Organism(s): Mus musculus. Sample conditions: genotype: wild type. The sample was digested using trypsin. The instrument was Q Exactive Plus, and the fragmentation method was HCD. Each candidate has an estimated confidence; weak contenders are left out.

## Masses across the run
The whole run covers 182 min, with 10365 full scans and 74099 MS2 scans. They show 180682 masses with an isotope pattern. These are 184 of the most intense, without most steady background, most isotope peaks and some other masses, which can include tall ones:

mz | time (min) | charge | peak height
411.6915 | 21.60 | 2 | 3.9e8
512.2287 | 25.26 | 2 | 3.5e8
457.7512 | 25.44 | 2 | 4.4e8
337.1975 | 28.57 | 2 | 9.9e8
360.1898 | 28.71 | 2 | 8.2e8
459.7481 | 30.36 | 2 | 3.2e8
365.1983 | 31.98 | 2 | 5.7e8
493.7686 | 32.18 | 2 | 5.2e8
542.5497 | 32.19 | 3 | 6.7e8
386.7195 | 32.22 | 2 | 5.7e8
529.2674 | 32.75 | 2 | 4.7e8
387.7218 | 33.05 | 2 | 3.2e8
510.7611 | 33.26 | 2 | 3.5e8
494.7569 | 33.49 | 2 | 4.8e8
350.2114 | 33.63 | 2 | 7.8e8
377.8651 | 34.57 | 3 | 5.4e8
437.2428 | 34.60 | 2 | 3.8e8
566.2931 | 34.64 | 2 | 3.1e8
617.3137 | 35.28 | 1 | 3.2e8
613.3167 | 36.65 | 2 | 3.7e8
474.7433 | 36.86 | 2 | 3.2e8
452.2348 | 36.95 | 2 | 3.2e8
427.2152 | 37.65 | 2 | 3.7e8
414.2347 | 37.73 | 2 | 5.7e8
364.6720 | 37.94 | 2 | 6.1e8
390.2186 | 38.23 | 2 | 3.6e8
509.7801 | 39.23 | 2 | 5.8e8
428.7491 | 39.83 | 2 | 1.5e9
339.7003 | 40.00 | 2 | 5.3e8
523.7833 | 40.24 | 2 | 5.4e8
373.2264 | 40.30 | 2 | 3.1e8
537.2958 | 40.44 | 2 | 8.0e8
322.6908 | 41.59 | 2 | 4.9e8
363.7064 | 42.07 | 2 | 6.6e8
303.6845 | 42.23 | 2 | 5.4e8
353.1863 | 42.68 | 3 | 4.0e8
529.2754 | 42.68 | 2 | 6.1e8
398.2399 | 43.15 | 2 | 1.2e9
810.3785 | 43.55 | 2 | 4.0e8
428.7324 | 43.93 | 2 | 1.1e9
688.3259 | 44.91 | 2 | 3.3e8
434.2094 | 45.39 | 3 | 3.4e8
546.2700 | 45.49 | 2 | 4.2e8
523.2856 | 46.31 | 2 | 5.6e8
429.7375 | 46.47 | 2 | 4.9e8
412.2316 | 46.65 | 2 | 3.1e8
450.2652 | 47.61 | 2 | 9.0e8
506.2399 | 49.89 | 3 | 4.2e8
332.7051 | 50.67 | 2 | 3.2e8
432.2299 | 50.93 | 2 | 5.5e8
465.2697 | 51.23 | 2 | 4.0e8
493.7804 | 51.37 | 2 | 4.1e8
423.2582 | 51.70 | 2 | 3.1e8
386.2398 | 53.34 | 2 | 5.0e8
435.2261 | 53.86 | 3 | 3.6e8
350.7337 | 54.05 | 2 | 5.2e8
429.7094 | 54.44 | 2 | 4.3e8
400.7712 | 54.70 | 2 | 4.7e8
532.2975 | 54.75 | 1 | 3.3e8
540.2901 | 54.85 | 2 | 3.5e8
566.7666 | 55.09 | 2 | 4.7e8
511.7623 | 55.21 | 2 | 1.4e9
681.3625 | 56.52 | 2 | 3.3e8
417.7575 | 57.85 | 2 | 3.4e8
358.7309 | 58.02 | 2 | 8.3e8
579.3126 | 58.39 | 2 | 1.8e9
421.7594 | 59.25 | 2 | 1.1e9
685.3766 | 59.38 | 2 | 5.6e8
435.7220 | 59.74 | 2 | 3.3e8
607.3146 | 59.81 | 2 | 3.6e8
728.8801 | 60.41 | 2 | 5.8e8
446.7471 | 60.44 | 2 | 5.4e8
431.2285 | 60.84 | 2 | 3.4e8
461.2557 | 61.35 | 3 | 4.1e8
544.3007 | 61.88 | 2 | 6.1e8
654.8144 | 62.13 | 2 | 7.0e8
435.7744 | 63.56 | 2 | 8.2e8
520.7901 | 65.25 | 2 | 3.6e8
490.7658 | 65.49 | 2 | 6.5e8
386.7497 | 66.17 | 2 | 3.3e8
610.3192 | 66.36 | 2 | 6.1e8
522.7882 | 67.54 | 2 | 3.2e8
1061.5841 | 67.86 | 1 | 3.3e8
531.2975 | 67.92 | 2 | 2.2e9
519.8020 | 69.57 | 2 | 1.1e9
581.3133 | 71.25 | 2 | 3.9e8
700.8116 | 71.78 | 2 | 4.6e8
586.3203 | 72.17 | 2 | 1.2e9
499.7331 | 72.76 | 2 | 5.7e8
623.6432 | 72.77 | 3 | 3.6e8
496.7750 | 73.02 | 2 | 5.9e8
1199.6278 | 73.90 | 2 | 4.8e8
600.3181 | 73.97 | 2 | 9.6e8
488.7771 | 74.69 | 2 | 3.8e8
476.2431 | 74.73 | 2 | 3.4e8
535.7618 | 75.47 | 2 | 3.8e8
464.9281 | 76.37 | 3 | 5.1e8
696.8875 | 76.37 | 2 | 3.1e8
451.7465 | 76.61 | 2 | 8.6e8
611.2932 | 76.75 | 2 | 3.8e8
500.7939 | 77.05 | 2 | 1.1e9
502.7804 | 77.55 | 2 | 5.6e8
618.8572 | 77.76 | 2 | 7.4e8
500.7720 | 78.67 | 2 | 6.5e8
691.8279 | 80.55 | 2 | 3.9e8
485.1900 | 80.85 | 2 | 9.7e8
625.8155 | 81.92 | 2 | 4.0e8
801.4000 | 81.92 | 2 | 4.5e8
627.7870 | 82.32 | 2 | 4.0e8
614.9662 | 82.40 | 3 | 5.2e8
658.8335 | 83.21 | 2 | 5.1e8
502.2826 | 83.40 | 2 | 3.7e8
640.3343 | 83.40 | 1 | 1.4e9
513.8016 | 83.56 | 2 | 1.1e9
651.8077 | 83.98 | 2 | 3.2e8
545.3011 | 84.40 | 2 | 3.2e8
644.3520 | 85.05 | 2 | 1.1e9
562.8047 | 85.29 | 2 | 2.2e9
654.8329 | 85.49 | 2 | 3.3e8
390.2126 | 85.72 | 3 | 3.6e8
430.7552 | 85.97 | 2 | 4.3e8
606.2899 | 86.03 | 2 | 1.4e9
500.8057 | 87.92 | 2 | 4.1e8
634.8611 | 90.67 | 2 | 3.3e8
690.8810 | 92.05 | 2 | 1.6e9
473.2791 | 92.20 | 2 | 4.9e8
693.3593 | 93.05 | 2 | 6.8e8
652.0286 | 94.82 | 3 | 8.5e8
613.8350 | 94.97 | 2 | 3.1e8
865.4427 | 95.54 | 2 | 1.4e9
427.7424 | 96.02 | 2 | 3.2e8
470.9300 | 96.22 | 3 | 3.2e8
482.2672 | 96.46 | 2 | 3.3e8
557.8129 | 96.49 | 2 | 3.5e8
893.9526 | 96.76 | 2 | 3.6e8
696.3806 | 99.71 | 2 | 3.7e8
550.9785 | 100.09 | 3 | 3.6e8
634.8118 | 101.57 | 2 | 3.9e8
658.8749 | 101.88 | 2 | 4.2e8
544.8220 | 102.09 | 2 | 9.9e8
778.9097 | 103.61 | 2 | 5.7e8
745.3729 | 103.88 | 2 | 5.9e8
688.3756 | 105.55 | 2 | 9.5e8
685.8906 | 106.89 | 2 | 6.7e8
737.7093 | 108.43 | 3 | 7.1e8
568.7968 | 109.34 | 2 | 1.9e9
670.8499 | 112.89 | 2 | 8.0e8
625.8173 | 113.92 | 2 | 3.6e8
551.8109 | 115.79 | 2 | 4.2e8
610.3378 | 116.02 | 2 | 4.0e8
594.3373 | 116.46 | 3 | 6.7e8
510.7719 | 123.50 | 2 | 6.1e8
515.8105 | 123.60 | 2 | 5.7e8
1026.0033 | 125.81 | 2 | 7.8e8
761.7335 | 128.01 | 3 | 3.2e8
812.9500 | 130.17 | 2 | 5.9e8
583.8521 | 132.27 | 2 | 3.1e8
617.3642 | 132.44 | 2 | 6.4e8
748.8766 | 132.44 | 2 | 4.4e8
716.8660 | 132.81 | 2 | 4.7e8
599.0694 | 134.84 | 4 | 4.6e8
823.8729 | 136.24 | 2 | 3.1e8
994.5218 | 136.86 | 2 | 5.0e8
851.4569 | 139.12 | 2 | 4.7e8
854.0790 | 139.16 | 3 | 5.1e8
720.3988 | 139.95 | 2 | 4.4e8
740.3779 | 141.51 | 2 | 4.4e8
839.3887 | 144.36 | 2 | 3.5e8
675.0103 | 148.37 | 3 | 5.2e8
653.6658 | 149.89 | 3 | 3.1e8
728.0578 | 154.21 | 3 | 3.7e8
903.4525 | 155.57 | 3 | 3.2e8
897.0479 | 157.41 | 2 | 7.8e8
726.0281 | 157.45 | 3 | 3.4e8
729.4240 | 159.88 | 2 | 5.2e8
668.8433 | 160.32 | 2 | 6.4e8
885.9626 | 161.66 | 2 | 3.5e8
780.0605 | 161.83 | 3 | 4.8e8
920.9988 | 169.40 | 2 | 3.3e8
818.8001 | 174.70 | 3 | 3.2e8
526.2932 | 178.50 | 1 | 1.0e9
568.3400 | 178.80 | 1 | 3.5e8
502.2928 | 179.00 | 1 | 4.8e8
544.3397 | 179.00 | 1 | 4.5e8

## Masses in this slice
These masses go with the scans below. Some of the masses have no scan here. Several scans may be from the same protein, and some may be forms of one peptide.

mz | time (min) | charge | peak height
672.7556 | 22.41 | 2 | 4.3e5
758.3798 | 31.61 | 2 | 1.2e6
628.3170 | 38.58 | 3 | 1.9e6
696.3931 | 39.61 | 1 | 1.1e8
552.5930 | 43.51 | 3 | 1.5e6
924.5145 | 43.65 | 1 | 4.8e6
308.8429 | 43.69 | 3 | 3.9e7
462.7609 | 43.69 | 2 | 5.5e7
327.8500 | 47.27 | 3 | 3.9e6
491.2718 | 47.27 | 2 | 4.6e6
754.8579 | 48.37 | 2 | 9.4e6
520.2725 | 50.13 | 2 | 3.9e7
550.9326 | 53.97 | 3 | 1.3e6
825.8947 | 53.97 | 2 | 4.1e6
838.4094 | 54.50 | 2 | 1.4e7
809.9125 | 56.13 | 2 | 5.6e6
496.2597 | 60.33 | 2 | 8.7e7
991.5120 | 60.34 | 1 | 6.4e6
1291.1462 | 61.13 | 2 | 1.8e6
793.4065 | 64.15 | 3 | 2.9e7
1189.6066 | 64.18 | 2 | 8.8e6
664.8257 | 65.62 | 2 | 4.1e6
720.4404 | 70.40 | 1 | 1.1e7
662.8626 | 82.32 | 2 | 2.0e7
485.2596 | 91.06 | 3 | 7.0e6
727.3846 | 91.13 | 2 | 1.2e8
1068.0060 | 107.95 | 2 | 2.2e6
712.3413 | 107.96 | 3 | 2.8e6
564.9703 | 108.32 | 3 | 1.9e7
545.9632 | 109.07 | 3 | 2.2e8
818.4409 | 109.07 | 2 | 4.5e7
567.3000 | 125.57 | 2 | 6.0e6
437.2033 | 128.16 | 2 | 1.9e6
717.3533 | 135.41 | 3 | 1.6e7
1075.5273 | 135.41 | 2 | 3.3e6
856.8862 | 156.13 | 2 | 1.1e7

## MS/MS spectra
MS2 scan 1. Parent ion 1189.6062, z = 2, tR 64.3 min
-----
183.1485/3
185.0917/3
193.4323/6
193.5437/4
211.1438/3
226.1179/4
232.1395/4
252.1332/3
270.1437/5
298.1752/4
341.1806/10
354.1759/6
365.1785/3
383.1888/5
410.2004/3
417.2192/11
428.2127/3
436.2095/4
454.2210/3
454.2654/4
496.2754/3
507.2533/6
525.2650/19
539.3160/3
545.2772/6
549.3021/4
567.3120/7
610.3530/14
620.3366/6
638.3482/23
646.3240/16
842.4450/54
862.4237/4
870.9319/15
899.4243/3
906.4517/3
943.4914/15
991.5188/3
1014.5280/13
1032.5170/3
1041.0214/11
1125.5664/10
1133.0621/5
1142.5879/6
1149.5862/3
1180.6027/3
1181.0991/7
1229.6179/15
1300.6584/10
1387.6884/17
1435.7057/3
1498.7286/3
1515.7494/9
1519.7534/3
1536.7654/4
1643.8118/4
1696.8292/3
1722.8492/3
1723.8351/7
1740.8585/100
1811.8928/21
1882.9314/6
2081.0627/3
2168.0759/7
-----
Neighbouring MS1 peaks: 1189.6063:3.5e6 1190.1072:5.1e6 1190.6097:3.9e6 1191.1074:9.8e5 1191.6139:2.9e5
Marked peaks:
y2 +GR	232.1395
y4 +GQ	417.2192
y5 +Q	545.2772
y6 +T	646.3240
y8 +PV	842.4450
y9 +T	943.4914
y10 +A	1014.5280
y11 +Q	1142.5879
y12 +S	1229.6179
y13 +A	1300.6584
y14 +S	1387.6884
y15 +Q	1515.7494
y16 +Q	1643.8118
y17 +P	1740.8585
y17^2	870.9319
y18 +A	1811.8928
y18^2	906.4517
y19 +A	1882.9314
y21^2 +PT	1041.0214
y22 +S	2168.0759
y23^2 +P	1133.0621
b2 +LP	211.1438
b3 +S	298.1752
b5 +PT	496.2754
b6 +A	567.3120
b7 +A	638.3482
b10 +PQQ	991.5188
b12 +SA	1149.5862
b15 +SQA	1435.7057
b16 +T	1536.7654
y11-NH3	1125.5664
y15-NH3	1498.7286
y17-H2O	1722.8492
y17-NH3	1723.8351
y17-NH3^2	862.4237
b6-H2O	549.3021
b7-H2O	620.3366
a2	183.1485
a6	539.3160
a7	610.3530
p-H2O^2	1180.6027
p-NH3^2	1181.0991
int(PS)	185.0917
int(PQ)	226.1179
int(PTA-H2O)	252.1332
int(PTA)	270.1437
int(PTAA)	341.1806
int(PQQ)	354.1759
int(PSPT)	383.1888
int(PSPTAA)	525.2650
Peptide matches: {"LPSPTAAPQQSASQATPVTQGQGR": "99%"}
From: Synapsin-1 (Syn1, O88935)

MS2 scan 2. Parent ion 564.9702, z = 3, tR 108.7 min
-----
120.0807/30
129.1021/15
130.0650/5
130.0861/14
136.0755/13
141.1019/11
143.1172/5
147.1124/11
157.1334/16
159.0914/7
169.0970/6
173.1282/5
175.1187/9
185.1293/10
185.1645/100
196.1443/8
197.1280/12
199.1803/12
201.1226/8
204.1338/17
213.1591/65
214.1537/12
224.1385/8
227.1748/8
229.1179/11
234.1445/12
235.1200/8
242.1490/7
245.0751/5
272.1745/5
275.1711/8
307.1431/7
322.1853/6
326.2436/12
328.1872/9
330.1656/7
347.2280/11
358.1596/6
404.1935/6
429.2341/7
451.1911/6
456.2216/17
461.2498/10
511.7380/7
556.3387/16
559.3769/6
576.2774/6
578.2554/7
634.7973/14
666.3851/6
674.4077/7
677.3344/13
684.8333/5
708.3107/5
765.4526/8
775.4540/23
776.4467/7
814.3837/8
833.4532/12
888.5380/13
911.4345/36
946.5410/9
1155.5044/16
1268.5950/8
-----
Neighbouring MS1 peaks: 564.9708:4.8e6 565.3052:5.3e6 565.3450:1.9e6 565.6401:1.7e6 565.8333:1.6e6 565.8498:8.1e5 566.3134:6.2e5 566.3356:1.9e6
Marked peaks: no assignments
Peptide matches: none found

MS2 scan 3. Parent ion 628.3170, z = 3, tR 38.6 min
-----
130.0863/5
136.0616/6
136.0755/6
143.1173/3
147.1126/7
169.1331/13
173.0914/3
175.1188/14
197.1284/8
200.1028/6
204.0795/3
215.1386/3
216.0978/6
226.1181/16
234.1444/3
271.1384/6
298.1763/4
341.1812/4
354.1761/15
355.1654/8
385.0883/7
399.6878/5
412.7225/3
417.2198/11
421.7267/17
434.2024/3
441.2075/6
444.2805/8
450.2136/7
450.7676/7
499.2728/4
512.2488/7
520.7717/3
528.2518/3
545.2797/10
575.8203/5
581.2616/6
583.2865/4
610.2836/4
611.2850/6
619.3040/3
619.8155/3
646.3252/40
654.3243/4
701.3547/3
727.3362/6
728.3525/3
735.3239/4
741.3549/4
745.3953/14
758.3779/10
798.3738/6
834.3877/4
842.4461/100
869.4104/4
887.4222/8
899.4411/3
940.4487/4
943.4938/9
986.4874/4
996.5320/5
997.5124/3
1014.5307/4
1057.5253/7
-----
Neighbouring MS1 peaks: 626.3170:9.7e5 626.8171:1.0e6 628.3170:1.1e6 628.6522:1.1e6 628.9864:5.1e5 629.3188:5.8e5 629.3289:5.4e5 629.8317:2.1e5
Compared with scan 1, the neutral mass is about 495.27 Da lighter. The peaks in common include that scan's y4, y5, y6, y8, y9 and y10. Shifted by that mass: scan 1's b12 to 654.3243 (b7 here), b15 to 940.4487 (b10 here).
Marked peaks:
y1 +R	175.1188
y4 +GQG	417.2198
y5 +Q	545.2797
y6 +T	646.3252
y7 +V	745.3953
y8 +P	842.4461
y8^2	421.7267
y9 +T	943.4938
y10 +A	1014.5307
y15^2	758.3779
b6	583.2865
b7 +A	654.3243
b8 +S	741.3549
b9 +Q	869.4104
b10 +A	940.4487
y5-NH3	528.2518
y8-H2O^2	412.7225
y10-NH3	997.5124
int(PV-CO)	169.1331
int(AT)	173.0914
int(PV)	197.1284
int(QA)	200.1028
int(QS)	216.0978
int(PQ)	226.1181
int(TPV)	298.1763
int(PQQ)	354.1761
int(PQQS)	441.2075
int(PQQSA)	512.2488
Peptide matches: {"AAPQQSASQATPVTQGQGR": "99%"}
From: Synapsin-1 (Syn1, O88935)

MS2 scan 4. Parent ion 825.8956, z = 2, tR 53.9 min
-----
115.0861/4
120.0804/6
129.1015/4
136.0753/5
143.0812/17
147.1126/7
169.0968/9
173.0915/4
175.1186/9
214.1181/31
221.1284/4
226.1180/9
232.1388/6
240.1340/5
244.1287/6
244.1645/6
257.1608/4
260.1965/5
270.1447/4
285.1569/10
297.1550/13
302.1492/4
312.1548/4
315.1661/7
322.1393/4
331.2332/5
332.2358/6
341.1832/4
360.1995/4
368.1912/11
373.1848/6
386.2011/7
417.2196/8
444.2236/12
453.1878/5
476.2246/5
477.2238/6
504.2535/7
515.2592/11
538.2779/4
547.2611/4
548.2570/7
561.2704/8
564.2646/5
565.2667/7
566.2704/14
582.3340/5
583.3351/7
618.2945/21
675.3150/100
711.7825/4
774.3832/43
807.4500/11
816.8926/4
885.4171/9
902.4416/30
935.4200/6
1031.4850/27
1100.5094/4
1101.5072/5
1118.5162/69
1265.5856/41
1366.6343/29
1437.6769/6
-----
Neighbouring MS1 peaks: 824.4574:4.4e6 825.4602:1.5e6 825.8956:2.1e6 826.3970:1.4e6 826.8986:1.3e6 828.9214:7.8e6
Marked peaks:
y1 +R	175.1186
y2 +G	232.1388
y4 +GA	360.1995
y5 +G	417.2196
y6 +S	504.2535
y7 +G	561.2704
y8 +G	618.2945
y9 +G	675.3150
y10 +V	774.3832
y11 +Q	902.4416
y12 +E	1031.4850
y13 +S	1118.5162
y14 +F	1265.5856
y15 +T	1366.6343
y16 +A	1437.6769
b2 +AA	143.0812
b3 +A	214.1181
b4 +A	285.1569
b5 +T	386.2011
y11-NH3	885.4171
y13-H2O	1100.5094
b5-H2O	368.1912
b6-H2O	515.2592
a2	115.0861
a4	257.1608
p-H2O^2	816.8926
int(AT)	173.0915
int(AAT-H2O)	226.1180
int(AAT)	244.1287
int(AAAT)	315.1661
imm(F)	120.0804
y13-H2O M+1	1101.5072
Peptide matches: {"AAAATFSEQVGGGSGGAGR": "99%"}
From: Synapsin-1 (Syn1, O88935)

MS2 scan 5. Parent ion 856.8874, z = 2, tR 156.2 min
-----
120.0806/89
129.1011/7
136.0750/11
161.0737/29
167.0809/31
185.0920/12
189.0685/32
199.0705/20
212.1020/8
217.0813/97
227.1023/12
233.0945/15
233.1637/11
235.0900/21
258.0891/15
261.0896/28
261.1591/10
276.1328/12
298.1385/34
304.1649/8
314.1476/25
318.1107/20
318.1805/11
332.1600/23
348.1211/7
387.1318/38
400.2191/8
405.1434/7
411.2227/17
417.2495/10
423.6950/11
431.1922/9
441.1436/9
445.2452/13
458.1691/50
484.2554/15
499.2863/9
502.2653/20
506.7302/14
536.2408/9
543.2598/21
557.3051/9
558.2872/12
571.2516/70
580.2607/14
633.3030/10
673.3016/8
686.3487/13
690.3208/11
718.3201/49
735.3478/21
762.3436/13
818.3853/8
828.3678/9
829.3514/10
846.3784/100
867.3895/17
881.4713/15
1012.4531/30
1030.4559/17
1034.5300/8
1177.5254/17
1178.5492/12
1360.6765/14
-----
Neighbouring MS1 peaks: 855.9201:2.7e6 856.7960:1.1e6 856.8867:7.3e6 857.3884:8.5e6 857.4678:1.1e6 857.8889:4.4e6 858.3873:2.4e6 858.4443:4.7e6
Marked peaks:
y2 +ES	235.0900
y5 +LGM	536.2408
y8 +PSF	867.3895
b2 +C[+57.0215]P	258.0891
b3 +E	387.1318
b4 +A	458.1691
b5 +L	571.2516
b6 +F	718.3201
b7 +Q	846.3784
b9 +PS	1030.4559
b10 +F	1177.5254
y2-H2O	217.0813
y3-H2O	348.1211
y4-H2O	405.1434
b7-H2O	828.3678
b7-NH3	829.3514
b9-H2O	1012.4531
a5	543.2598
a6	690.3208
a7	818.3853
int(GM-CO)	161.0737
int(PS-H2O)	167.0809
int(PS)	185.0920
int(GM)	189.0685
int(PE)	227.1023
int(ME-CO)	233.0945
int(LF-CO)	233.1637
int(ME)	261.0896
int(LF)	261.1591
int(FQ)	276.1328
int(PEA)	298.1385
int(PSF-H2O)	314.1476
int(GME)	318.1107
int(FLG)	318.1805
int(PSF)	332.1600
int(PEAL)	411.2227
int(LGME)	431.1922
int(PSFL)	445.2452
int(PSFLG)	502.2653
int(PEALF)	558.2872
int(PSFLGM)	633.3030
int(PEALFQ)	686.3487
imm(F)	120.0806
Peptide matches: {"C[+57.0215]PEALFQPSFLGMES": "99%"}
From: Actin, cytoplasmic 2 (Actg1, P63260) (or a close relative)

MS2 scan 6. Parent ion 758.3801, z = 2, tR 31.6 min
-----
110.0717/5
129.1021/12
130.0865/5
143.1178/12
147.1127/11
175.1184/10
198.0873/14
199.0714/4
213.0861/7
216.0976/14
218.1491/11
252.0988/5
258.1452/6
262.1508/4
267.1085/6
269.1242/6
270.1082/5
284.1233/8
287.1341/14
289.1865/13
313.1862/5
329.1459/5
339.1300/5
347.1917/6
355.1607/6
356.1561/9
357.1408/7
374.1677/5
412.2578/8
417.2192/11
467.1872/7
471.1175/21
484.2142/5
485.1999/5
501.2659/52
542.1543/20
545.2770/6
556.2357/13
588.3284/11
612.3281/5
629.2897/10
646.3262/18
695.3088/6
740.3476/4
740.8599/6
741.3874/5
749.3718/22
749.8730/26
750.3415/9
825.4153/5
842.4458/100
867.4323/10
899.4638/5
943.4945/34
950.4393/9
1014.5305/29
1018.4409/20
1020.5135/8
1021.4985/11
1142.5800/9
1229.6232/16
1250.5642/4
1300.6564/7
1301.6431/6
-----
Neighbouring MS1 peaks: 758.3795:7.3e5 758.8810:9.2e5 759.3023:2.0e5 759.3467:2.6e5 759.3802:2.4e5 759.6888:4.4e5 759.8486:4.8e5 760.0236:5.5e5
Against scan 3, this peptide measures about 367.18 Da lighter. Recurring here: scan 3's y1, y4, y5, y6, y8, y9 and y10. Moved by the same mass: scan 3's b6 to 216.0976 (b2 here), b7 to 287.1341 (b3 here), b8 to 374.1677 (b4 here).
Marked peaks:
y1 +R	175.1184
y4 +GQG	417.2192
y5 +Q	545.2770
y6 +T	646.3262
y8 +PV	842.4458
y9 +T	943.4945
y10 +A	1014.5305
y11 +Q	1142.5800
y12 +S	1229.6232
y13 +A	1300.6564
b2 +QS	216.0976
b3 +A	287.1341
b4 +S	374.1677
y8-NH3	825.4153
b2-H2O	198.0873
b2-NH3	199.0714
b3-H2O	269.1242
b3-NH3	270.1082
b4-H2O	356.1561
b4-NH3	357.1408
b5-H2O	484.2142
b5-NH3	485.1999
b6-NH3	556.2357
p-H2O^2	749.3718
p-H2O^2 M+1	749.8730
Peptide matches: {"QSASQATPVTQGQGR": "99%"}
From: Synapsin-1 (Syn1, O88935)

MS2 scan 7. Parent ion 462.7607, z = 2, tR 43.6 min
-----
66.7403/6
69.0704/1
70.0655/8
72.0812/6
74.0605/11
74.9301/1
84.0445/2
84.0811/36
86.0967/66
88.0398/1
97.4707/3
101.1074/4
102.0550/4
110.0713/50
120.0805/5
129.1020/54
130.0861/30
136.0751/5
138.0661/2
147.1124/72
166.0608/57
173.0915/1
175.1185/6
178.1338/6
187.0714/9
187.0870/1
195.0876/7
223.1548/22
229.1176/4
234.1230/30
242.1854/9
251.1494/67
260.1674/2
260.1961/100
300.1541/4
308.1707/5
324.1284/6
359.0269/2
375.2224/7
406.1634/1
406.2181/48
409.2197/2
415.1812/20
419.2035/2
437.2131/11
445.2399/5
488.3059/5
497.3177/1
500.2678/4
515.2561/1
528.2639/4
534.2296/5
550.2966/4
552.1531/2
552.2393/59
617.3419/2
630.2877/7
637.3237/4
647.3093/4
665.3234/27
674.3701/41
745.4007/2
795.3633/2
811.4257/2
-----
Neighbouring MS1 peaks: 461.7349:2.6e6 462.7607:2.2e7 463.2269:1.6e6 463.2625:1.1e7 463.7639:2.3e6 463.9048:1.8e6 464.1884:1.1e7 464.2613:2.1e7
Marked peaks:
y1 +K	147.1124
y2 +I	260.1961
y3 +D	375.2224
y4 +I	488.3059
y6 +GE	674.3701
y7 +H	811.4257
y7^2	406.2181
b2 +IH	251.1494
b3 +G	308.1707
b4 +E	437.2131
b5 +I	550.2966
b6 +D	665.3234
y1-H2O	129.1020
y1-NH3	130.0861
y2-H2O	242.1854
b4-H2O	419.2035
b6-H2O	647.3093
a2	223.1548
a4	409.2197
a6	637.3237
int(GE)	187.0714
int(HG)	195.0876
int(ID)	229.1176
int(GEI)	300.1541
int(HGE)	324.1284
int(GEID)	415.1812
imm(E-H2O)	84.0445
imm(K-NH3)	84.0811
imm(L/I)	86.0967
imm(D)	88.0398
imm(K)	101.1074
imm(E)	102.0550
imm(H)	110.0713
Peptide matches: {"IHGEIDIK": "99%"}
From: Synapsin-1 (Syn1, O88935)

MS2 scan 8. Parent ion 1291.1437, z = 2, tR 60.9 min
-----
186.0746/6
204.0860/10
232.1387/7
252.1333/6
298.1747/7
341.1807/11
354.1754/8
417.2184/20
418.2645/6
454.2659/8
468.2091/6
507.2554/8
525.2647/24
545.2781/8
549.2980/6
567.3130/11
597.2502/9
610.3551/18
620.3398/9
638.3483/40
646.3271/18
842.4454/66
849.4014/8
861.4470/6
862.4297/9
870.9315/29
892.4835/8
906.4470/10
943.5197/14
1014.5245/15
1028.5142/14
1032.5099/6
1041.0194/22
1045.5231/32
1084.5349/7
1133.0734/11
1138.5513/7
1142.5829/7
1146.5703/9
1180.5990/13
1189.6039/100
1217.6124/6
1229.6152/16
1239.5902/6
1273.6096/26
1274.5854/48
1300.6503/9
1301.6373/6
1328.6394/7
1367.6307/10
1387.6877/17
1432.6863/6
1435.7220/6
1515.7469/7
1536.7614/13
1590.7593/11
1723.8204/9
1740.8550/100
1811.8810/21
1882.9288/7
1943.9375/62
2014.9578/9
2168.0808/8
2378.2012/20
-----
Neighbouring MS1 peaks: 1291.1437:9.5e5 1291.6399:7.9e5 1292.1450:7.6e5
Marked peaks: no assignments
Peptide matches: unassigned

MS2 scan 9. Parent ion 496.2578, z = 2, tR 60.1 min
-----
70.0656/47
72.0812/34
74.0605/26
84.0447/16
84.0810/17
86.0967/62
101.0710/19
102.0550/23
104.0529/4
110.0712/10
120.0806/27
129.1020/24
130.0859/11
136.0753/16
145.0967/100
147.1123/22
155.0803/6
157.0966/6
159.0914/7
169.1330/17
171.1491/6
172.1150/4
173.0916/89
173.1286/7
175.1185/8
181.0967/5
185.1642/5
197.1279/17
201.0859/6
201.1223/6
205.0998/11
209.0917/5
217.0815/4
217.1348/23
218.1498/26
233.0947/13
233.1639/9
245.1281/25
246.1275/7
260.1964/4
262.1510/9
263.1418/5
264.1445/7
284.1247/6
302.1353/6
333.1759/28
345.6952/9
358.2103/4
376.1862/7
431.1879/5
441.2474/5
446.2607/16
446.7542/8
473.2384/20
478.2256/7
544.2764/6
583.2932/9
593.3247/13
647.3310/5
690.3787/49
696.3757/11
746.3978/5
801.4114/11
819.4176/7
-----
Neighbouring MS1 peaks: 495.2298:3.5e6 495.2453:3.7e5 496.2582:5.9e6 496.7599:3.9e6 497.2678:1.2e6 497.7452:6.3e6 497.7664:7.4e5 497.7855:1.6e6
Marked peaks:
y1 +K	147.1123
y2 +A	218.1498
y3 +D	333.1759
y4 +I	446.2607
y5 +F	593.3247
y6 +P	690.3787
y6^2	345.6952
y7 +E	819.4176
b2 +TA	173.0916
b3 +E	302.1353
y1-H2O	129.1020
y1-NH3	130.0859
y2-NH3	201.1223
y7-H2O	801.4114
b2-H2O	155.0803
b3-H2O	284.1247
a1	74.0605
a2	145.0967
int(AE)	201.0859
int(PF-CO)	217.1348
int(PF)	245.1281
int(PFI)	358.2103
int(FID)	376.1862
int(PFID)	473.2384
int(PFIDA)	544.2764
imm(P)	70.0656
imm(E-H2O)	84.0447
imm(K-NH3)	84.0810
imm(L/I)	86.0967
imm(E)	102.0550
imm(F)	120.0806
Peptide matches: {"TAEPFIDAK": "99%"}
From: Synapsin-1 (Syn1, O88935) (or a close relative)

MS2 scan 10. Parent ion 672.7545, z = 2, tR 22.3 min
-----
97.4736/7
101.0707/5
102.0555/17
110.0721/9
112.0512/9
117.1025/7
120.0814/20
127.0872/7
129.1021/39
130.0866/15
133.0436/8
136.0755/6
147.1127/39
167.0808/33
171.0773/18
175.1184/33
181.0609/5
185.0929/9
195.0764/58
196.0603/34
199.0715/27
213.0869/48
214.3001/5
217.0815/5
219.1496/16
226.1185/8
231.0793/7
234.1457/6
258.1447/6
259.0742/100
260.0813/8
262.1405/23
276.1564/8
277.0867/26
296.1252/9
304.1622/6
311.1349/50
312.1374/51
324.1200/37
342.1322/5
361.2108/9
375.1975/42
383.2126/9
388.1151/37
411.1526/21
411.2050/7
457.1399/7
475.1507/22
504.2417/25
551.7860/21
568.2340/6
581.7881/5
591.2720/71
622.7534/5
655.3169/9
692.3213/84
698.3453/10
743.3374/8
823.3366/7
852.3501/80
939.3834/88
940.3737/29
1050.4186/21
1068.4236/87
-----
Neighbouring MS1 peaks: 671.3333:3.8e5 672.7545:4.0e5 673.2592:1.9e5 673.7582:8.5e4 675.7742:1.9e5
Marked peaks:
y1 +R	175.1184
y2 +E	304.1622
y3 +A	375.1975
y4 +E	504.2417
y5 +S	591.2720
y6 +T	692.3213
y7 +C[+57.0215]	852.3501
y8 +S	939.3834
y9 +E	1068.4236
b2 +EM[+15.9949]	277.0867
y9-H2O	1050.4186
b2-CH4SO	213.0869
b2-H2O	259.0742
b3-CH4SO	342.1322
b3-H2O	388.1151
b4-H2O	475.1507
a1	102.0555
int(ES-H2O)	199.0715
int(ES)	217.0815
imm(C(cam))	133.0436
Peptide matches: {"EM[+15.9949]ESC[+57.0215]TSEAER": "99%"}
From: Proline dehydrogenase 1, mitochondrial (Prodh, Q9WU79)

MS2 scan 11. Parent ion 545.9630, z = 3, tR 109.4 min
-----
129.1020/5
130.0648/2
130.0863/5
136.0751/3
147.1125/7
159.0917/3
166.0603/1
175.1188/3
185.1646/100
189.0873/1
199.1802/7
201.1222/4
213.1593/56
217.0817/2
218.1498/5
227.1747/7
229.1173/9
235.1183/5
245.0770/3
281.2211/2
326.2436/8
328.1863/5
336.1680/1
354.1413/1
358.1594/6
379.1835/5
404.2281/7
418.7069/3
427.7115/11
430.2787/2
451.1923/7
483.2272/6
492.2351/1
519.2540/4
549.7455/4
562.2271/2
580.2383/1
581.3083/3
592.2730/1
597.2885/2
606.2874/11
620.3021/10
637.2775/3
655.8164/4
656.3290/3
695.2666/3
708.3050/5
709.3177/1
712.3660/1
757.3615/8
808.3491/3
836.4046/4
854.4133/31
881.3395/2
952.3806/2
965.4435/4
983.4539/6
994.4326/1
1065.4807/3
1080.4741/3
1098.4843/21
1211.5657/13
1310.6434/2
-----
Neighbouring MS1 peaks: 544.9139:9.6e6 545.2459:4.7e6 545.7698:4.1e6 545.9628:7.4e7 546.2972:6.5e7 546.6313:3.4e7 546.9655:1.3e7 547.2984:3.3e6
Marked peaks:
y1 +K	147.1125
y2 +A	218.1498
y3 +W	404.2281
y4 +D	519.2540
y5 +T	620.3021
y6 +H	757.3615
y6^2	379.1835
y7 +P	854.4133
y7^2	427.7115
y8 +E	983.4539
y8^2	492.2351
y9 +D	1098.4843
y9^2	549.7455
y10 +I	1211.5657
y10^2	606.2874
y11 +V	1310.6434
y11^2	655.8164
y12^2 +L	712.3660
b2 +VL	213.1593
b3 +L	326.2436
y1-H2O	129.1020
y1-NH3	130.0863
y2-NH3	201.1222
y7-H2O	836.4046
y7-H2O^2	418.7069
y8-H2O	965.4435
y8-H2O^2	483.2272
y9-H2O	1080.4741
a2	185.1646
int(TD-CO)	189.0873
int(LL-CO)	199.1802
int(TD)	217.0817
int(LL)	227.1747
int(ID)	229.1173
int(PH)	235.1183
int(DE)	245.0770
int(VID)	328.1863
int(PHT)	336.1680
int(HTD)	354.1413
int(IDE)	358.1594
int(PHTD)	451.1923
int(PHTDWA)	708.3050
imm(W)	159.0917
Peptide matches: {"VLLVIDEPHTDWAK": "99%"}
From: Synapsin-1 (Syn1, O88935)

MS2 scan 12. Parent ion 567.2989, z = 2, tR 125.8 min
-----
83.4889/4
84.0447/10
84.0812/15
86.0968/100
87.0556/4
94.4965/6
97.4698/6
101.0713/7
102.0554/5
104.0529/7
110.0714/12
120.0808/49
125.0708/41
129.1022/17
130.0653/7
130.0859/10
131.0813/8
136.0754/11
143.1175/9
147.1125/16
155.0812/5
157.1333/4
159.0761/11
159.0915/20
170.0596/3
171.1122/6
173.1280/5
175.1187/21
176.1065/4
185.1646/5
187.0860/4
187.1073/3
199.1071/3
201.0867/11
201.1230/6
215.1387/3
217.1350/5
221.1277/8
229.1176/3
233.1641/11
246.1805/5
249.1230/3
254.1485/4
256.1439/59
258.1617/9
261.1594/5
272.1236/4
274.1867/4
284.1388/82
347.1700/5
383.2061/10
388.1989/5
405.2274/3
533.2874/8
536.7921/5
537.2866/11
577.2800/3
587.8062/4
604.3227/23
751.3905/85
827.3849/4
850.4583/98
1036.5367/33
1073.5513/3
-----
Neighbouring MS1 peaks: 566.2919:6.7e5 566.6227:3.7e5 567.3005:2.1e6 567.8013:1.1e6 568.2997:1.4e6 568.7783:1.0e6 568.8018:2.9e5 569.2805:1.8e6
Marked peaks:
y1 +R	175.1187
y2 +V	274.1867
y3 +M	405.2274
y4 +Q	533.2874
y5 +A	604.3227
y6 +F	751.3905
y7 +V	850.4583
y8 +W	1036.5367
b2 +PW	284.1388
b3 +V	383.2061
y3-NH3	388.1989
a2	256.1439
int(FAQ)	347.1700
imm(Q-NH3)	84.0447
imm(Q)	101.0713
imm(M)	104.0529
imm(F)	120.0808
imm(W)	159.0915
Peptide matches: {"PWVFAQMVR": "99%"}
From: Synapsin-1 (Syn1, O88935)

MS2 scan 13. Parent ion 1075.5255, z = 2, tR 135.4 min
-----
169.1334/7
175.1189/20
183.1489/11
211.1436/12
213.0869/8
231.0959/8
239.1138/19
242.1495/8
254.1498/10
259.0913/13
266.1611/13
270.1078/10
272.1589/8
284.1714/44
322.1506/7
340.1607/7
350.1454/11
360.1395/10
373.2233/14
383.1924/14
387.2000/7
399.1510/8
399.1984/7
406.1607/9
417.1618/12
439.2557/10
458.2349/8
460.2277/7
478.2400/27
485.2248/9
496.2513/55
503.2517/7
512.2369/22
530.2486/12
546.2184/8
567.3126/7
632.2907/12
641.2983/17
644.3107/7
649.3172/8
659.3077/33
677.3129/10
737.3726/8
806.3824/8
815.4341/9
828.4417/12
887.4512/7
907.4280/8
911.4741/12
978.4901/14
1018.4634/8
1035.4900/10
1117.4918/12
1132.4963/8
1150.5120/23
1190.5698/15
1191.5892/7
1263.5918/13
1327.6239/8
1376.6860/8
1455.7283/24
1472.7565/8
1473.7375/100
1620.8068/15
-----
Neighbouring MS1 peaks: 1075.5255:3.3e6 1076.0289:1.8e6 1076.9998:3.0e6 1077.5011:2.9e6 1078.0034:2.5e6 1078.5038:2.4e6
Marked peaks:
y2 +HK	284.1714
y3 +N[+0.9840]	399.1984
y4 +P	496.2513
y5 +Y	659.3077
y6 +F	806.3824
y7 +T	907.4280
y8 +Q	1035.4900
y9 +D	1150.5120
y10 +I	1263.5918
y11 +L	1376.6860
y12 +P	1473.7375
y12^2	737.3726
y13 +F	1620.8068
b3 +LGT	272.1589
b5 +EE	530.2486
b6 +F	677.3129
b8 +PL	887.4512
y2-H2O	266.1611
y4-H2O	478.2400
y8-NH3	1018.4634
y9-H2O	1132.4963
y12-H2O	1455.7283
b3-H2O	254.1498
b4-H2O	383.1924
b5-H2O	512.2369
a6	649.3172
int(PL-CO)	183.1489
int(PL)	211.1436
int(PN[+0.9840])	213.0869
int(TE)	231.0959
int(EE)	259.0913
int(PN[+0.9840]H)	350.1454
int(TEE)	360.1395
int(EEF)	406.1607
int(GTEE)	417.1618
int(PLID)	439.2557
int(PLIDQ)	567.3126
Peptide matches: {"LGTEEFPLIDQTFYPN[+0.9840]HK": "99%"}
From: Synapsin-1 (Syn1, O88935)

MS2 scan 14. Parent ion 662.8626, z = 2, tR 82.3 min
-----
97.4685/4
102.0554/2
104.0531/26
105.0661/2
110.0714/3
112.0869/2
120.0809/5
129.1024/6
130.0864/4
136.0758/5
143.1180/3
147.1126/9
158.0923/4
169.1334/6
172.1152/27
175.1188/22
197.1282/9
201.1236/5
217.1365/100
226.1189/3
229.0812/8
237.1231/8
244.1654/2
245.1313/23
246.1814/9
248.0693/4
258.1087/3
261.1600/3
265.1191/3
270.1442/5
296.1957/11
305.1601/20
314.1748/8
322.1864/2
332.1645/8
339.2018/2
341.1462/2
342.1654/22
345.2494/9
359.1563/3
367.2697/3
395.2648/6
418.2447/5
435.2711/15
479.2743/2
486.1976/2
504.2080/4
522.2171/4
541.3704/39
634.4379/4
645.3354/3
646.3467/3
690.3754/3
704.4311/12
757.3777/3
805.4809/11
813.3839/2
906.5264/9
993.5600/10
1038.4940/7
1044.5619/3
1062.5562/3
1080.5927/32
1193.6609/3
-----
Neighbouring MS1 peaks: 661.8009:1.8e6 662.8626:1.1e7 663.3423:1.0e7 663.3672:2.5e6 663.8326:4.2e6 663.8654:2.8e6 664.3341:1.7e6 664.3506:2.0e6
Marked peaks:
y1 +K	147.1126
y2 +V	246.1814
y3 +V	345.2494
y5 +PV	541.3704
y6 +Y	704.4311
y7 +T	805.4809
y8 +T	906.5264
y9 +S	993.5600
y10 +S	1080.5927
b2 +ML	245.1313
b3 +S	332.1645
y1-H2O	129.1024
y1-NH3	130.0864
a2	217.1365
int(PV-CO)	169.1334
int(PV)	197.1282
int(LS)	201.1236
int(TY-CO)	237.1231
int(TY)	265.1191
int(PVV)	296.1957
int(PVVV)	395.2648
imm(M)	104.0531
imm(Y)	136.0758
Peptide matches: {"MLSSTTYPVVVK": "99%"}
From: Synapsin-1 (Syn1, O88935)

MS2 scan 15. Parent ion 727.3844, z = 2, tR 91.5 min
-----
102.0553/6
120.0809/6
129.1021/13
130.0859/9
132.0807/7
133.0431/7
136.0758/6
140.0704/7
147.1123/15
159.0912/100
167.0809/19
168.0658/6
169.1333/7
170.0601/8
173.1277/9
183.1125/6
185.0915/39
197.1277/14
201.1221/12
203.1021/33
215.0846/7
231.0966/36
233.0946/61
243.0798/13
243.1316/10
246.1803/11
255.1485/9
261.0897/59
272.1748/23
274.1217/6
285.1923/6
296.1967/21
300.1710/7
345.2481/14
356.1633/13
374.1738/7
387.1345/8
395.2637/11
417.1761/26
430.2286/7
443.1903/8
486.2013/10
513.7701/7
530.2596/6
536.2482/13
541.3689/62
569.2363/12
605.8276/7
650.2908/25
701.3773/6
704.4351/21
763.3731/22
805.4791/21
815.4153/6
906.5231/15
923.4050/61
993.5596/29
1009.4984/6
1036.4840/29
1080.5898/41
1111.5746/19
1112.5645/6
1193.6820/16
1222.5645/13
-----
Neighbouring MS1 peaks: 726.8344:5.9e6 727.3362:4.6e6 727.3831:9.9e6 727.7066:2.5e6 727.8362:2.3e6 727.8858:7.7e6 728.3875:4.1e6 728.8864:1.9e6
Against scan 14, the neutral mass is about 129.04 Da heavier. The peaks in common include that scan's y2, y3, y5, y6, y7, y8, y9 and y10. Shifted by that mass: that scan's b2 to 374.1738 (b3 here).
Marked peaks:
y1 +K	147.1123
y2 +V	246.1803
y3 +V	345.2481
y5 +PV	541.3689
y6 +Y	704.4351
y7 +T	805.4791
y8 +T	906.5231
y9 +S	993.5596
y10 +S	1080.5898
y11 +L	1193.6820
b2 +EM	261.0897
b3 +L	374.1738
y1-H2O	129.1021
y1-NH3	130.0859
b2-H2O	243.0798
b3-H2O	356.1633
b4-H2O	443.1903
a1	102.0553
a2	233.0946
int(PVV)	296.1967
int(PVVV)	395.2637
imm(Y)	136.0758
Peptide matches: {"EMLSSTTYPVVVK": "99%"}
From: Synapsin-1 (Syn1, O88935)

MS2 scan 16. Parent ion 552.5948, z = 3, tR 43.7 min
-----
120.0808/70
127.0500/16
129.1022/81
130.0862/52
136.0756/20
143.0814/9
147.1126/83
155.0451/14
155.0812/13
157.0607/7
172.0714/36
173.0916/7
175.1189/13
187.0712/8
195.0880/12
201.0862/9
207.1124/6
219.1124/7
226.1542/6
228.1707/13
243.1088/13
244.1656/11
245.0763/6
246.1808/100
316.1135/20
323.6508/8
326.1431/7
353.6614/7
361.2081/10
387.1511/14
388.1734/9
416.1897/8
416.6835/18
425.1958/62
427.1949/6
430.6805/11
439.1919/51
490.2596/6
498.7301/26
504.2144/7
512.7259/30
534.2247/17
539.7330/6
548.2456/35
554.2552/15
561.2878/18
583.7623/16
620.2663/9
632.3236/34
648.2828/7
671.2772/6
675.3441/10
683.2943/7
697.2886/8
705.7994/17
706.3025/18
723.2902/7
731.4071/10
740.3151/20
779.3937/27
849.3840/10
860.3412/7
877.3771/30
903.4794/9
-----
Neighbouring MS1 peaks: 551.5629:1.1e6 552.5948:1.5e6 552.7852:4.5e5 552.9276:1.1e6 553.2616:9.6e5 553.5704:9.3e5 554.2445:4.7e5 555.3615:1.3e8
Marked peaks:
y1 +K	147.1126
y2 +V	246.1808
y3 +D	361.2081
y5 +AE	561.2878
y6 +A	632.3236
b2 +GN	172.0714
b3 +A	243.1088
b10^2	512.7259
b11^2 +A	548.2456
b12^2 +A	583.7623
b13^2 +E	648.2828
b14^2 +D	705.7994
y1-H2O	129.1022
y1-NH3	130.0862
y2-H2O	228.1707
b2-NH3	155.0451
b10-NH3^2	504.2144
b11-NH3^2	539.7330
b14-NH3^2	697.2886
int(EEG)	316.1135
int(AAED)	387.1511
b14^2 M+1	706.3025
Peptide matches: {"GNAMVEEGHVAAEDVK": "75%"}

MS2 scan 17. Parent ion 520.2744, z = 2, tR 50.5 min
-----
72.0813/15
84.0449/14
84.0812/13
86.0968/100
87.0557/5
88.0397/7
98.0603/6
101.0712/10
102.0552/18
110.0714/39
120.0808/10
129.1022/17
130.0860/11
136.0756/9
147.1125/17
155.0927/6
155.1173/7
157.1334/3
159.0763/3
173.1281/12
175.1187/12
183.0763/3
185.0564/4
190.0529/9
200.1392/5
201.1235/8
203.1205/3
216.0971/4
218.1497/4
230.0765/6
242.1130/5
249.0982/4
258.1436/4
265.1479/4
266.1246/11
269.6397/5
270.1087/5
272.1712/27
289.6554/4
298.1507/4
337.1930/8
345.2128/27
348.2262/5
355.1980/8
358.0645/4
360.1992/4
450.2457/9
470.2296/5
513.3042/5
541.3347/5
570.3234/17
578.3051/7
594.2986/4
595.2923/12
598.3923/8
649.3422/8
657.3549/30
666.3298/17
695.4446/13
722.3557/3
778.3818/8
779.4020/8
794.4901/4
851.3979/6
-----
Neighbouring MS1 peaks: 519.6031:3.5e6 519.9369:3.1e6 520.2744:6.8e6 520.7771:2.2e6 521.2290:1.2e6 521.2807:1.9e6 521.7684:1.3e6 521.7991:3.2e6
Marked peaks:
y1 +K	147.1125
y3 +PT	345.2128
y5 +PA	513.3042
y6 +G	570.3234
y7 +S	657.3549
b2 +[-17.0265]-QA	183.0763
b3 +S	270.1087
b5 +IS	470.2296
y1-H2O	129.1022
y1-NH3	130.0860
a1	84.0449
a3	242.1130
int(ISG)	258.1436
int(ISGP)	355.1980
imm(K-NH3)	84.0812
imm(L/I)	86.0968
imm(Q)	101.0712
Peptide matches: {"[-17.0265]-QASISGPAPTK": "95%"}
From: Synapsin-1 (Syn1, O88935)
Likely also present: HQALQAEIAGHEPR [z=3] - y1 175.1187, b2 266.1246, y2 272.1712, b4 450.2457, b5 578.3051, y5 595.2923, b6 649.3422, y6 666.3298, b7 778.3818

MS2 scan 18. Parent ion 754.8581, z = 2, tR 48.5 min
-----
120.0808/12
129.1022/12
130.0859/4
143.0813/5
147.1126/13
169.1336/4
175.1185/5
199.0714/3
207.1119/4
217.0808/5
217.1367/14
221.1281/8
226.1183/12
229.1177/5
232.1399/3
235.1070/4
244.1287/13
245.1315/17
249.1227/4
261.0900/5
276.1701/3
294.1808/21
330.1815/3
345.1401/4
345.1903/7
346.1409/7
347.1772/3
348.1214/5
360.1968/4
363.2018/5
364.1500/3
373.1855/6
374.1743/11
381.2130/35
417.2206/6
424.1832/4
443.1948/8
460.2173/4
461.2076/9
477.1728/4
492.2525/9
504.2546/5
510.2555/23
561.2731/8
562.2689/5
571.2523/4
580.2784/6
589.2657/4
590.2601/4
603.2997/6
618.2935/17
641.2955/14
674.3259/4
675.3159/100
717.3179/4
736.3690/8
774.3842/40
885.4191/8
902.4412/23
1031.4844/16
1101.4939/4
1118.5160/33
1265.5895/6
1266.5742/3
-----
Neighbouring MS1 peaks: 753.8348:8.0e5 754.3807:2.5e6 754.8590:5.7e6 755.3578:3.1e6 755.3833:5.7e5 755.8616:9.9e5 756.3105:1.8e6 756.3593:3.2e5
Compared with scan 4, the neutral mass is about 142.07 Da lighter. The peaks in common include that scan's y7, y8, y9, y10, y11, y12, y13 and y14. Moved by the same mass: scan 4's b5 to 244.1287 (b3 here).
Marked peaks:
y1 +R	175.1185
y2 +G	232.1399
y4 +GA	360.1968
y5 +G	417.2206
y6 +S	504.2546
y7 +G	561.2731
y8 +G	618.2935
y9 +G	675.3159
y10 +V	774.3842
y11 +Q	902.4412
y12 +E	1031.4844
y13 +S	1118.5160
y14 +F	1265.5895
b2 +AA	143.0813
b3 +T	244.1287
y11-NH3	885.4191
y13-NH3	1101.4939
b3-H2O	226.1183
b4-H2O	373.1855
b5-H2O	460.2173
b6-H2O	589.2657
b7-H2O	717.3179
int(SE-H2O)	199.0714
int(FS-CO)	207.1119
int(SE)	217.0808
int(TF-CO)	221.1281
int(FS)	235.1070
int(TF)	249.1227
int(SEQ)	345.1401
int(FSE-H2O)	346.1409
int(FSE)	364.1500
imm(F)	120.0808
Peptide matches: {"AATFSEQVGGGSGGAGR": "99%"}
From: Synapsin-1 (Syn1, O88935)

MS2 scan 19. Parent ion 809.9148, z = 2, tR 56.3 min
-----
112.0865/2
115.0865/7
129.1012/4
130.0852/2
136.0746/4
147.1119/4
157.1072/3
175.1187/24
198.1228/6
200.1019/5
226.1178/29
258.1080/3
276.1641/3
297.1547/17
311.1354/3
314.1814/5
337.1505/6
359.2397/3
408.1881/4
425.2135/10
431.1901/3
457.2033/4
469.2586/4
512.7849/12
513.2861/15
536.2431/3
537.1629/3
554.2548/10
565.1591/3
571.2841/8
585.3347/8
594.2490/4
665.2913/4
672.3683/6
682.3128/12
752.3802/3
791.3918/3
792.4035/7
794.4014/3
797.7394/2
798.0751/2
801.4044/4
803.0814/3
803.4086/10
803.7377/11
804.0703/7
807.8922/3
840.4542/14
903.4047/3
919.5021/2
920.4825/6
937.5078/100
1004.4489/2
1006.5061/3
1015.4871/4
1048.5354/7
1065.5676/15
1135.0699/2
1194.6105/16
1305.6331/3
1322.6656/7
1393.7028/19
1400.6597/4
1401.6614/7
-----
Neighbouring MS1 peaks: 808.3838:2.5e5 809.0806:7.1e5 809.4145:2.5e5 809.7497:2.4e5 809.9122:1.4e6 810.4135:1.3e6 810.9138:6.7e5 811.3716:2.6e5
Marked peaks:
y1 +R	175.1187
y3 +AL	359.2397
y5 +PE	585.3347
y6 +S	672.3683
y8 +PA	840.4542
y9 +P	937.5078
y9^2	469.2586
y10 +Q	1065.5676
y11 +E	1194.6105
y12 +Q	1322.6656
y13 +A	1393.7028
b2 +PQ	226.1178
b3 +A	297.1547
b4 +Q	425.2135
b5 +E	554.2548
b6 +Q	682.3128
y1-H2O	157.1072
y9-H2O	919.5021
y9-NH3	920.4825
y10-NH3	1048.5354
y12-NH3	1305.6331
y14-H2O^2	752.3802
b4-NH3	408.1881
b5-H2O	536.2431
b6-NH3	665.2913
a2	198.1228
p-NH3^2	801.4044
int(QA)	200.1019
int(QE)	258.1080
int(QAQE)	457.2033
imm(R-NH3)	112.0865
Peptide matches: {"PQAQEQPPASPEALR": "99%"}
From: Proline dehydrogenase 1, mitochondrial (Prodh, Q9WU79)

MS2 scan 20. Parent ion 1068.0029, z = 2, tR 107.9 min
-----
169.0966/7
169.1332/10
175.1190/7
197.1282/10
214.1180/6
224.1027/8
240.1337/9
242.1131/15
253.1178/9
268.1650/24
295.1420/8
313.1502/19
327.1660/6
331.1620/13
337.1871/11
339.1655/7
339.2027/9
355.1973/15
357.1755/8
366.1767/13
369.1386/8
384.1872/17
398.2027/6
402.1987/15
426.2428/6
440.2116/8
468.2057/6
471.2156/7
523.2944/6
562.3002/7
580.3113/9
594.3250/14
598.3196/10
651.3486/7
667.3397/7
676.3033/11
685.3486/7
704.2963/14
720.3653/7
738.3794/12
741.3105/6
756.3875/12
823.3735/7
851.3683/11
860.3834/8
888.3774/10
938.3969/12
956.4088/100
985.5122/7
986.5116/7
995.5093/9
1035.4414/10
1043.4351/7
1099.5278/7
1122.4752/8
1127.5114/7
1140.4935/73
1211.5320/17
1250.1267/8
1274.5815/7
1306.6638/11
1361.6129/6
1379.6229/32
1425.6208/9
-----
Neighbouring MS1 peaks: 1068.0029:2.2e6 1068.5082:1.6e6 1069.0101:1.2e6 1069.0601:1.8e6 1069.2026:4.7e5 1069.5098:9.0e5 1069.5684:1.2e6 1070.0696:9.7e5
Marked peaks:
y2 +FS	253.1178
y11	956.4088
y12 +S	1043.4351
y13 +P	1140.4935
y14 +A	1211.5320
y16 +PA	1379.6229
b4	331.1620
b5 +A	402.1987
b7 +PV	598.3196
b9 +AS	756.3875
b12 +PAA	995.5093
y11-H2O	938.3969
y13-H2O	1122.4752
y16-H2O	1361.6129
b3-H2O	242.1131
b4-H2O	313.1502
b5-H2O	384.1872
b7-H2O	580.3113
b8-H2O	651.3486
b9-H2O	738.3794
int(AP)	169.0966
int(PV-CO)	169.1332
int(PV)	197.1282
int(AAP)	240.1337
int(APV)	268.1650
int(FF)	295.1420
int(ASPA)	327.1660
int(PAAP)	337.1871
int(PSPG)	339.1655
int(AAPV)	339.2027
int(PVAS)	355.1973
Peptide matches: {"ASTAAPVASPAAPSPGSSGGGGFFS": "90%"}
From: Synapsin-1 (Syn1, O88935)

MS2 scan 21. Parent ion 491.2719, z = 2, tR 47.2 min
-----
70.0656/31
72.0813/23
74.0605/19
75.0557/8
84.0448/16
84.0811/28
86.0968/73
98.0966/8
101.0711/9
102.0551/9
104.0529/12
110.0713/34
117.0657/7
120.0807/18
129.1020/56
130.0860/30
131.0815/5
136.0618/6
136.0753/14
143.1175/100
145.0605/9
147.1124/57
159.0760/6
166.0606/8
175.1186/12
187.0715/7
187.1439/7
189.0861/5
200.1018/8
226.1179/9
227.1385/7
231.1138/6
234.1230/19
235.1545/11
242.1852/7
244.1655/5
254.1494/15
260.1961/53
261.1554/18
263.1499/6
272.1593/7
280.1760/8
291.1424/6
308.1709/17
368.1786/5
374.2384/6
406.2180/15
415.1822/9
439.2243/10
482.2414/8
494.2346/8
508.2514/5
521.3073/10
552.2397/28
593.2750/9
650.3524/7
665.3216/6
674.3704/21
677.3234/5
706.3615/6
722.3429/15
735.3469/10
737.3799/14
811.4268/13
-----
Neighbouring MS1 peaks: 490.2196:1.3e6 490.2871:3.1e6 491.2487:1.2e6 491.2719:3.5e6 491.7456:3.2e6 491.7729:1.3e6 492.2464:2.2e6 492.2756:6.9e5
Against scan 7, the neutral mass is about 57.02 Da heavier. Recurring here: that scan's y1, y2, y6, y7 and y7^2. Shifted by that mass: that scan's b2 to 308.1709, b4 to 494.2346, b6 to 722.3429.
Marked peaks:
y1 +K	147.1124
y2 +I	260.1961
y6	674.3704
y7 +H	811.4268
y7^2	406.2180
b2 +[+57.0215]-IH	308.1709
b4 +GE	494.2346
b6 +ID	722.3429
y1-H2O	129.1020
y1-NH3	130.0860
y2-H2O	242.1852
a1	143.1175
a2	280.1760
int(GE-CO)	159.0760
int(GE)	187.0715
int(GEID)	415.1822
imm(E-H2O)	84.0448
imm(K-NH3)	84.0811
imm(L/I)	86.0968
imm(E)	102.0551
imm(H)	110.0713
Peptide matches: {"[+57.0215]-IHGEIDIK": "85%"}
From: Synapsin-1 (Syn1, O88935)

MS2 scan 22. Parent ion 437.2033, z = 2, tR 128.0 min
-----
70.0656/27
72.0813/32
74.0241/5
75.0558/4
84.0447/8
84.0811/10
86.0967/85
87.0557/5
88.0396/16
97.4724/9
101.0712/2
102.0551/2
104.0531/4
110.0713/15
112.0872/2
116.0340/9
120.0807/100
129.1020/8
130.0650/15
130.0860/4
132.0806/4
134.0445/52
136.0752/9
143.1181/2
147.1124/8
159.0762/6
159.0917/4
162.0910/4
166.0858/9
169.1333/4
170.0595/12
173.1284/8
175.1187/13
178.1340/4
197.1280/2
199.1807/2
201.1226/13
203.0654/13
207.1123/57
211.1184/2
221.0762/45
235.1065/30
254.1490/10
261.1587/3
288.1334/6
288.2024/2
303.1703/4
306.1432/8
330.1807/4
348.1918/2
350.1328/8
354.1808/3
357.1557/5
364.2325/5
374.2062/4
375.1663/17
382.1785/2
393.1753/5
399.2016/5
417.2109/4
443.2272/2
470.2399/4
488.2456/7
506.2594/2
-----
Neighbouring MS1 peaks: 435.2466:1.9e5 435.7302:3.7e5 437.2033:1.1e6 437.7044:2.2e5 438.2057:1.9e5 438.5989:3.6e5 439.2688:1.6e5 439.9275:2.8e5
Marked peaks:
y1 +D	134.0445
y2 +S	221.0762
b2 +SF	235.1065
b3 +A	306.1432
b4 +S	393.1753
b5 +L	506.2594
y1-H2O	116.0340
y2-H2O	203.0654
y3-H2O	350.1328
b3-H2O	288.1334
b4-H2O	375.1663
b5-H2O	488.2456
a2	207.1123
int(AS)	159.0762
int(SL-CO)	173.1284
int(SL)	201.1226
int(LF)	261.1587
int(SLF-H2O)	330.1807
int(SLF)	348.1918
imm(L/I)	86.0967
imm(D)	88.0396
imm(F)	120.0807
Peptide matches: {"SFASLFSD": "95%"}
From: Synapsin-1 (Syn1, O88935) (or a close relative)

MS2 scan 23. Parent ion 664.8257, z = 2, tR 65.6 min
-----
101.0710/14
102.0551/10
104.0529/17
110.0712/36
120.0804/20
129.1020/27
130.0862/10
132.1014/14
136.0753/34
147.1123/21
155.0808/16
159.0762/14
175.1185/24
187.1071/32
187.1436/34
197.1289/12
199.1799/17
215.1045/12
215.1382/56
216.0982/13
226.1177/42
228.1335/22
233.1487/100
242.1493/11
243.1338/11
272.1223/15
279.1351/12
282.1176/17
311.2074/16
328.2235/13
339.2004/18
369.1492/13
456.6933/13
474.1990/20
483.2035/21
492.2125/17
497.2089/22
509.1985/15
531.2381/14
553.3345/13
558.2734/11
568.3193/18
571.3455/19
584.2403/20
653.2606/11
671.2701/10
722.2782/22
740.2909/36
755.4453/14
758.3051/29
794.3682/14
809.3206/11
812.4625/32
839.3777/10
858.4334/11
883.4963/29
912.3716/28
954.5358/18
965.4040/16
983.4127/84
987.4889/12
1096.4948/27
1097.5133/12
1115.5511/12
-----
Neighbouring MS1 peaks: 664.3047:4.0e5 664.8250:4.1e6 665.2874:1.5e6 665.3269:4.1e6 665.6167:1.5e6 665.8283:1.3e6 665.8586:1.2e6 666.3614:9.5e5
Marked peaks:
y1 +L	132.1014
y2 +T	233.1487
y6	571.3455
b3 +GSH	282.1176
b4 +S	369.1492
b5 +Q	497.2089
b6 +S	584.2403
b7 +S	671.2701
b8 +S	758.3051
b10 +PG	912.3716
b10^2	456.6933
b11 +A	983.4127
b11^2	492.2125
b12 +L	1096.4948
y2-H2O	215.1382
y3-H2O	328.2235
y6-H2O	553.3345
b7-H2O	653.2606
b8-H2O	740.2909
b11-H2O	965.4040
b11-H2O^2	483.2035
int(PG)	155.0808
int(SQ)	216.0982
int(PGA)	226.1177
int(GAL)	242.1493
int(SSP)	272.1223
int(PGAL)	339.2004
imm(Q)	101.0710
imm(H)	110.0712
Peptide matches: {"GSHSQSSSPGALTL": "99%"}
From: Synapsin-1 (Syn1, O88935)

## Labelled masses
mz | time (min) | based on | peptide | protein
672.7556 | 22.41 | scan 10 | EM[+15.9949]ESC[+57.0215]TSEAER | Prodh
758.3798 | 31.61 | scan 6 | QSASQATPVTQGQGR | Syn1
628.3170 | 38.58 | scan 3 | AAPQQSASQATPVTQGQGR | Syn1
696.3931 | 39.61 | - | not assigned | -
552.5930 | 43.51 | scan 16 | GNAMVEEGHVAAEDVK (uncertain) | -
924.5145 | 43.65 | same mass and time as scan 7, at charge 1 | IHGEIDIK | Syn1
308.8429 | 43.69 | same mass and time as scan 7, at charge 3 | IHGEIDIK | Syn1
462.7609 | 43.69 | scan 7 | IHGEIDIK | Syn1
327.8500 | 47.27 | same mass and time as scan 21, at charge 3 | [+57.0215]-IHGEIDIK | Syn1
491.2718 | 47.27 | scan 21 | [+57.0215]-IHGEIDIK | Syn1
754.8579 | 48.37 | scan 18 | AATFSEQVGGGSGGAGR | Syn1
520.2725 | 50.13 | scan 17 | [-17.0265]-QASISGPAPTK | Syn1
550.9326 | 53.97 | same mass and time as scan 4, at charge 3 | AAAATFSEQVGGGSGGAGR | Syn1
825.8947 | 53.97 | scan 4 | AAAATFSEQVGGGSGGAGR | Syn1
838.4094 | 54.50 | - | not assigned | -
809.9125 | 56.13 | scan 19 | PQAQEQPPASPEALR | Prodh
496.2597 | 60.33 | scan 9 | TAEPFIDAK | Syn1 (or a close relative)
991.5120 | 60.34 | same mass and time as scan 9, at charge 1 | TAEPFIDAK | Syn1 (or a close relative)
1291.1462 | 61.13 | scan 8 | not assigned | -
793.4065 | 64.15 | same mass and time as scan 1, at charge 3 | LPSPTAAPQQSASQATPVTQGQGR | Syn1
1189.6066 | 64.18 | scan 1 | LPSPTAAPQQSASQATPVTQGQGR | Syn1
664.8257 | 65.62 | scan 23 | GSHSQSSSPGALTL | Syn1
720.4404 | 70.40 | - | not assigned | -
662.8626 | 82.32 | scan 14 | MLSSTTYPVVVK | Syn1
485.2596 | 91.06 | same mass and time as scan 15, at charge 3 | EMLSSTTYPVVVK | Syn1
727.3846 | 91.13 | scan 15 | EMLSSTTYPVVVK | Syn1
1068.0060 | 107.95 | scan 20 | ASTAAPVASPAAPSPGSSGGGGFFS | Syn1
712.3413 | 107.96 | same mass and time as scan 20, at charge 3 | ASTAAPVASPAAPSPGSSGGGGFFS | Syn1
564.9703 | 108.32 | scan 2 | not assigned | -
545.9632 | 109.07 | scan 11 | VLLVIDEPHTDWAK | Syn1
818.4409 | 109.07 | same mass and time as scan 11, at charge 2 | VLLVIDEPHTDWAK | Syn1
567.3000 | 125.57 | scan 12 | PWVFAQMVR | Syn1
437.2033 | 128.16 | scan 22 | SFASLFSD | Syn1 (or a close relative)
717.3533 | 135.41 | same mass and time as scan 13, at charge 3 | LGTEEFPLIDQTFYPN[+0.9840]HK | Syn1
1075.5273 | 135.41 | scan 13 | LGTEEFPLIDQTFYPN[+0.9840]HK | Syn1
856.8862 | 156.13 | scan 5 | C[+57.0215]PEALFQPSFLGMES | Actg1 (or a close relative)

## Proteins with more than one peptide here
- Scans 1, 3, 4, 6, 7, 9, 11, 12, 13, 14, 15, 17, 18, 20, 21, 22 and 23: 16 peptides of Synapsin-1 (Syn1, O88935). These scans cover residues 54-78, 90-108, 115-128, 135-142, 226-234, 239-269, 303-311, 431-444, 508-531, 566-576 and 699-706 of its 706 residues. 2 of the peptides could also come from a close relative.
- Scans 10 and 19: 2 peptides of Proline dehydrogenase 1, mitochondrial (Prodh, Q9WU79). These scans cover residues 23-37 and 158-168 of its 599 residues.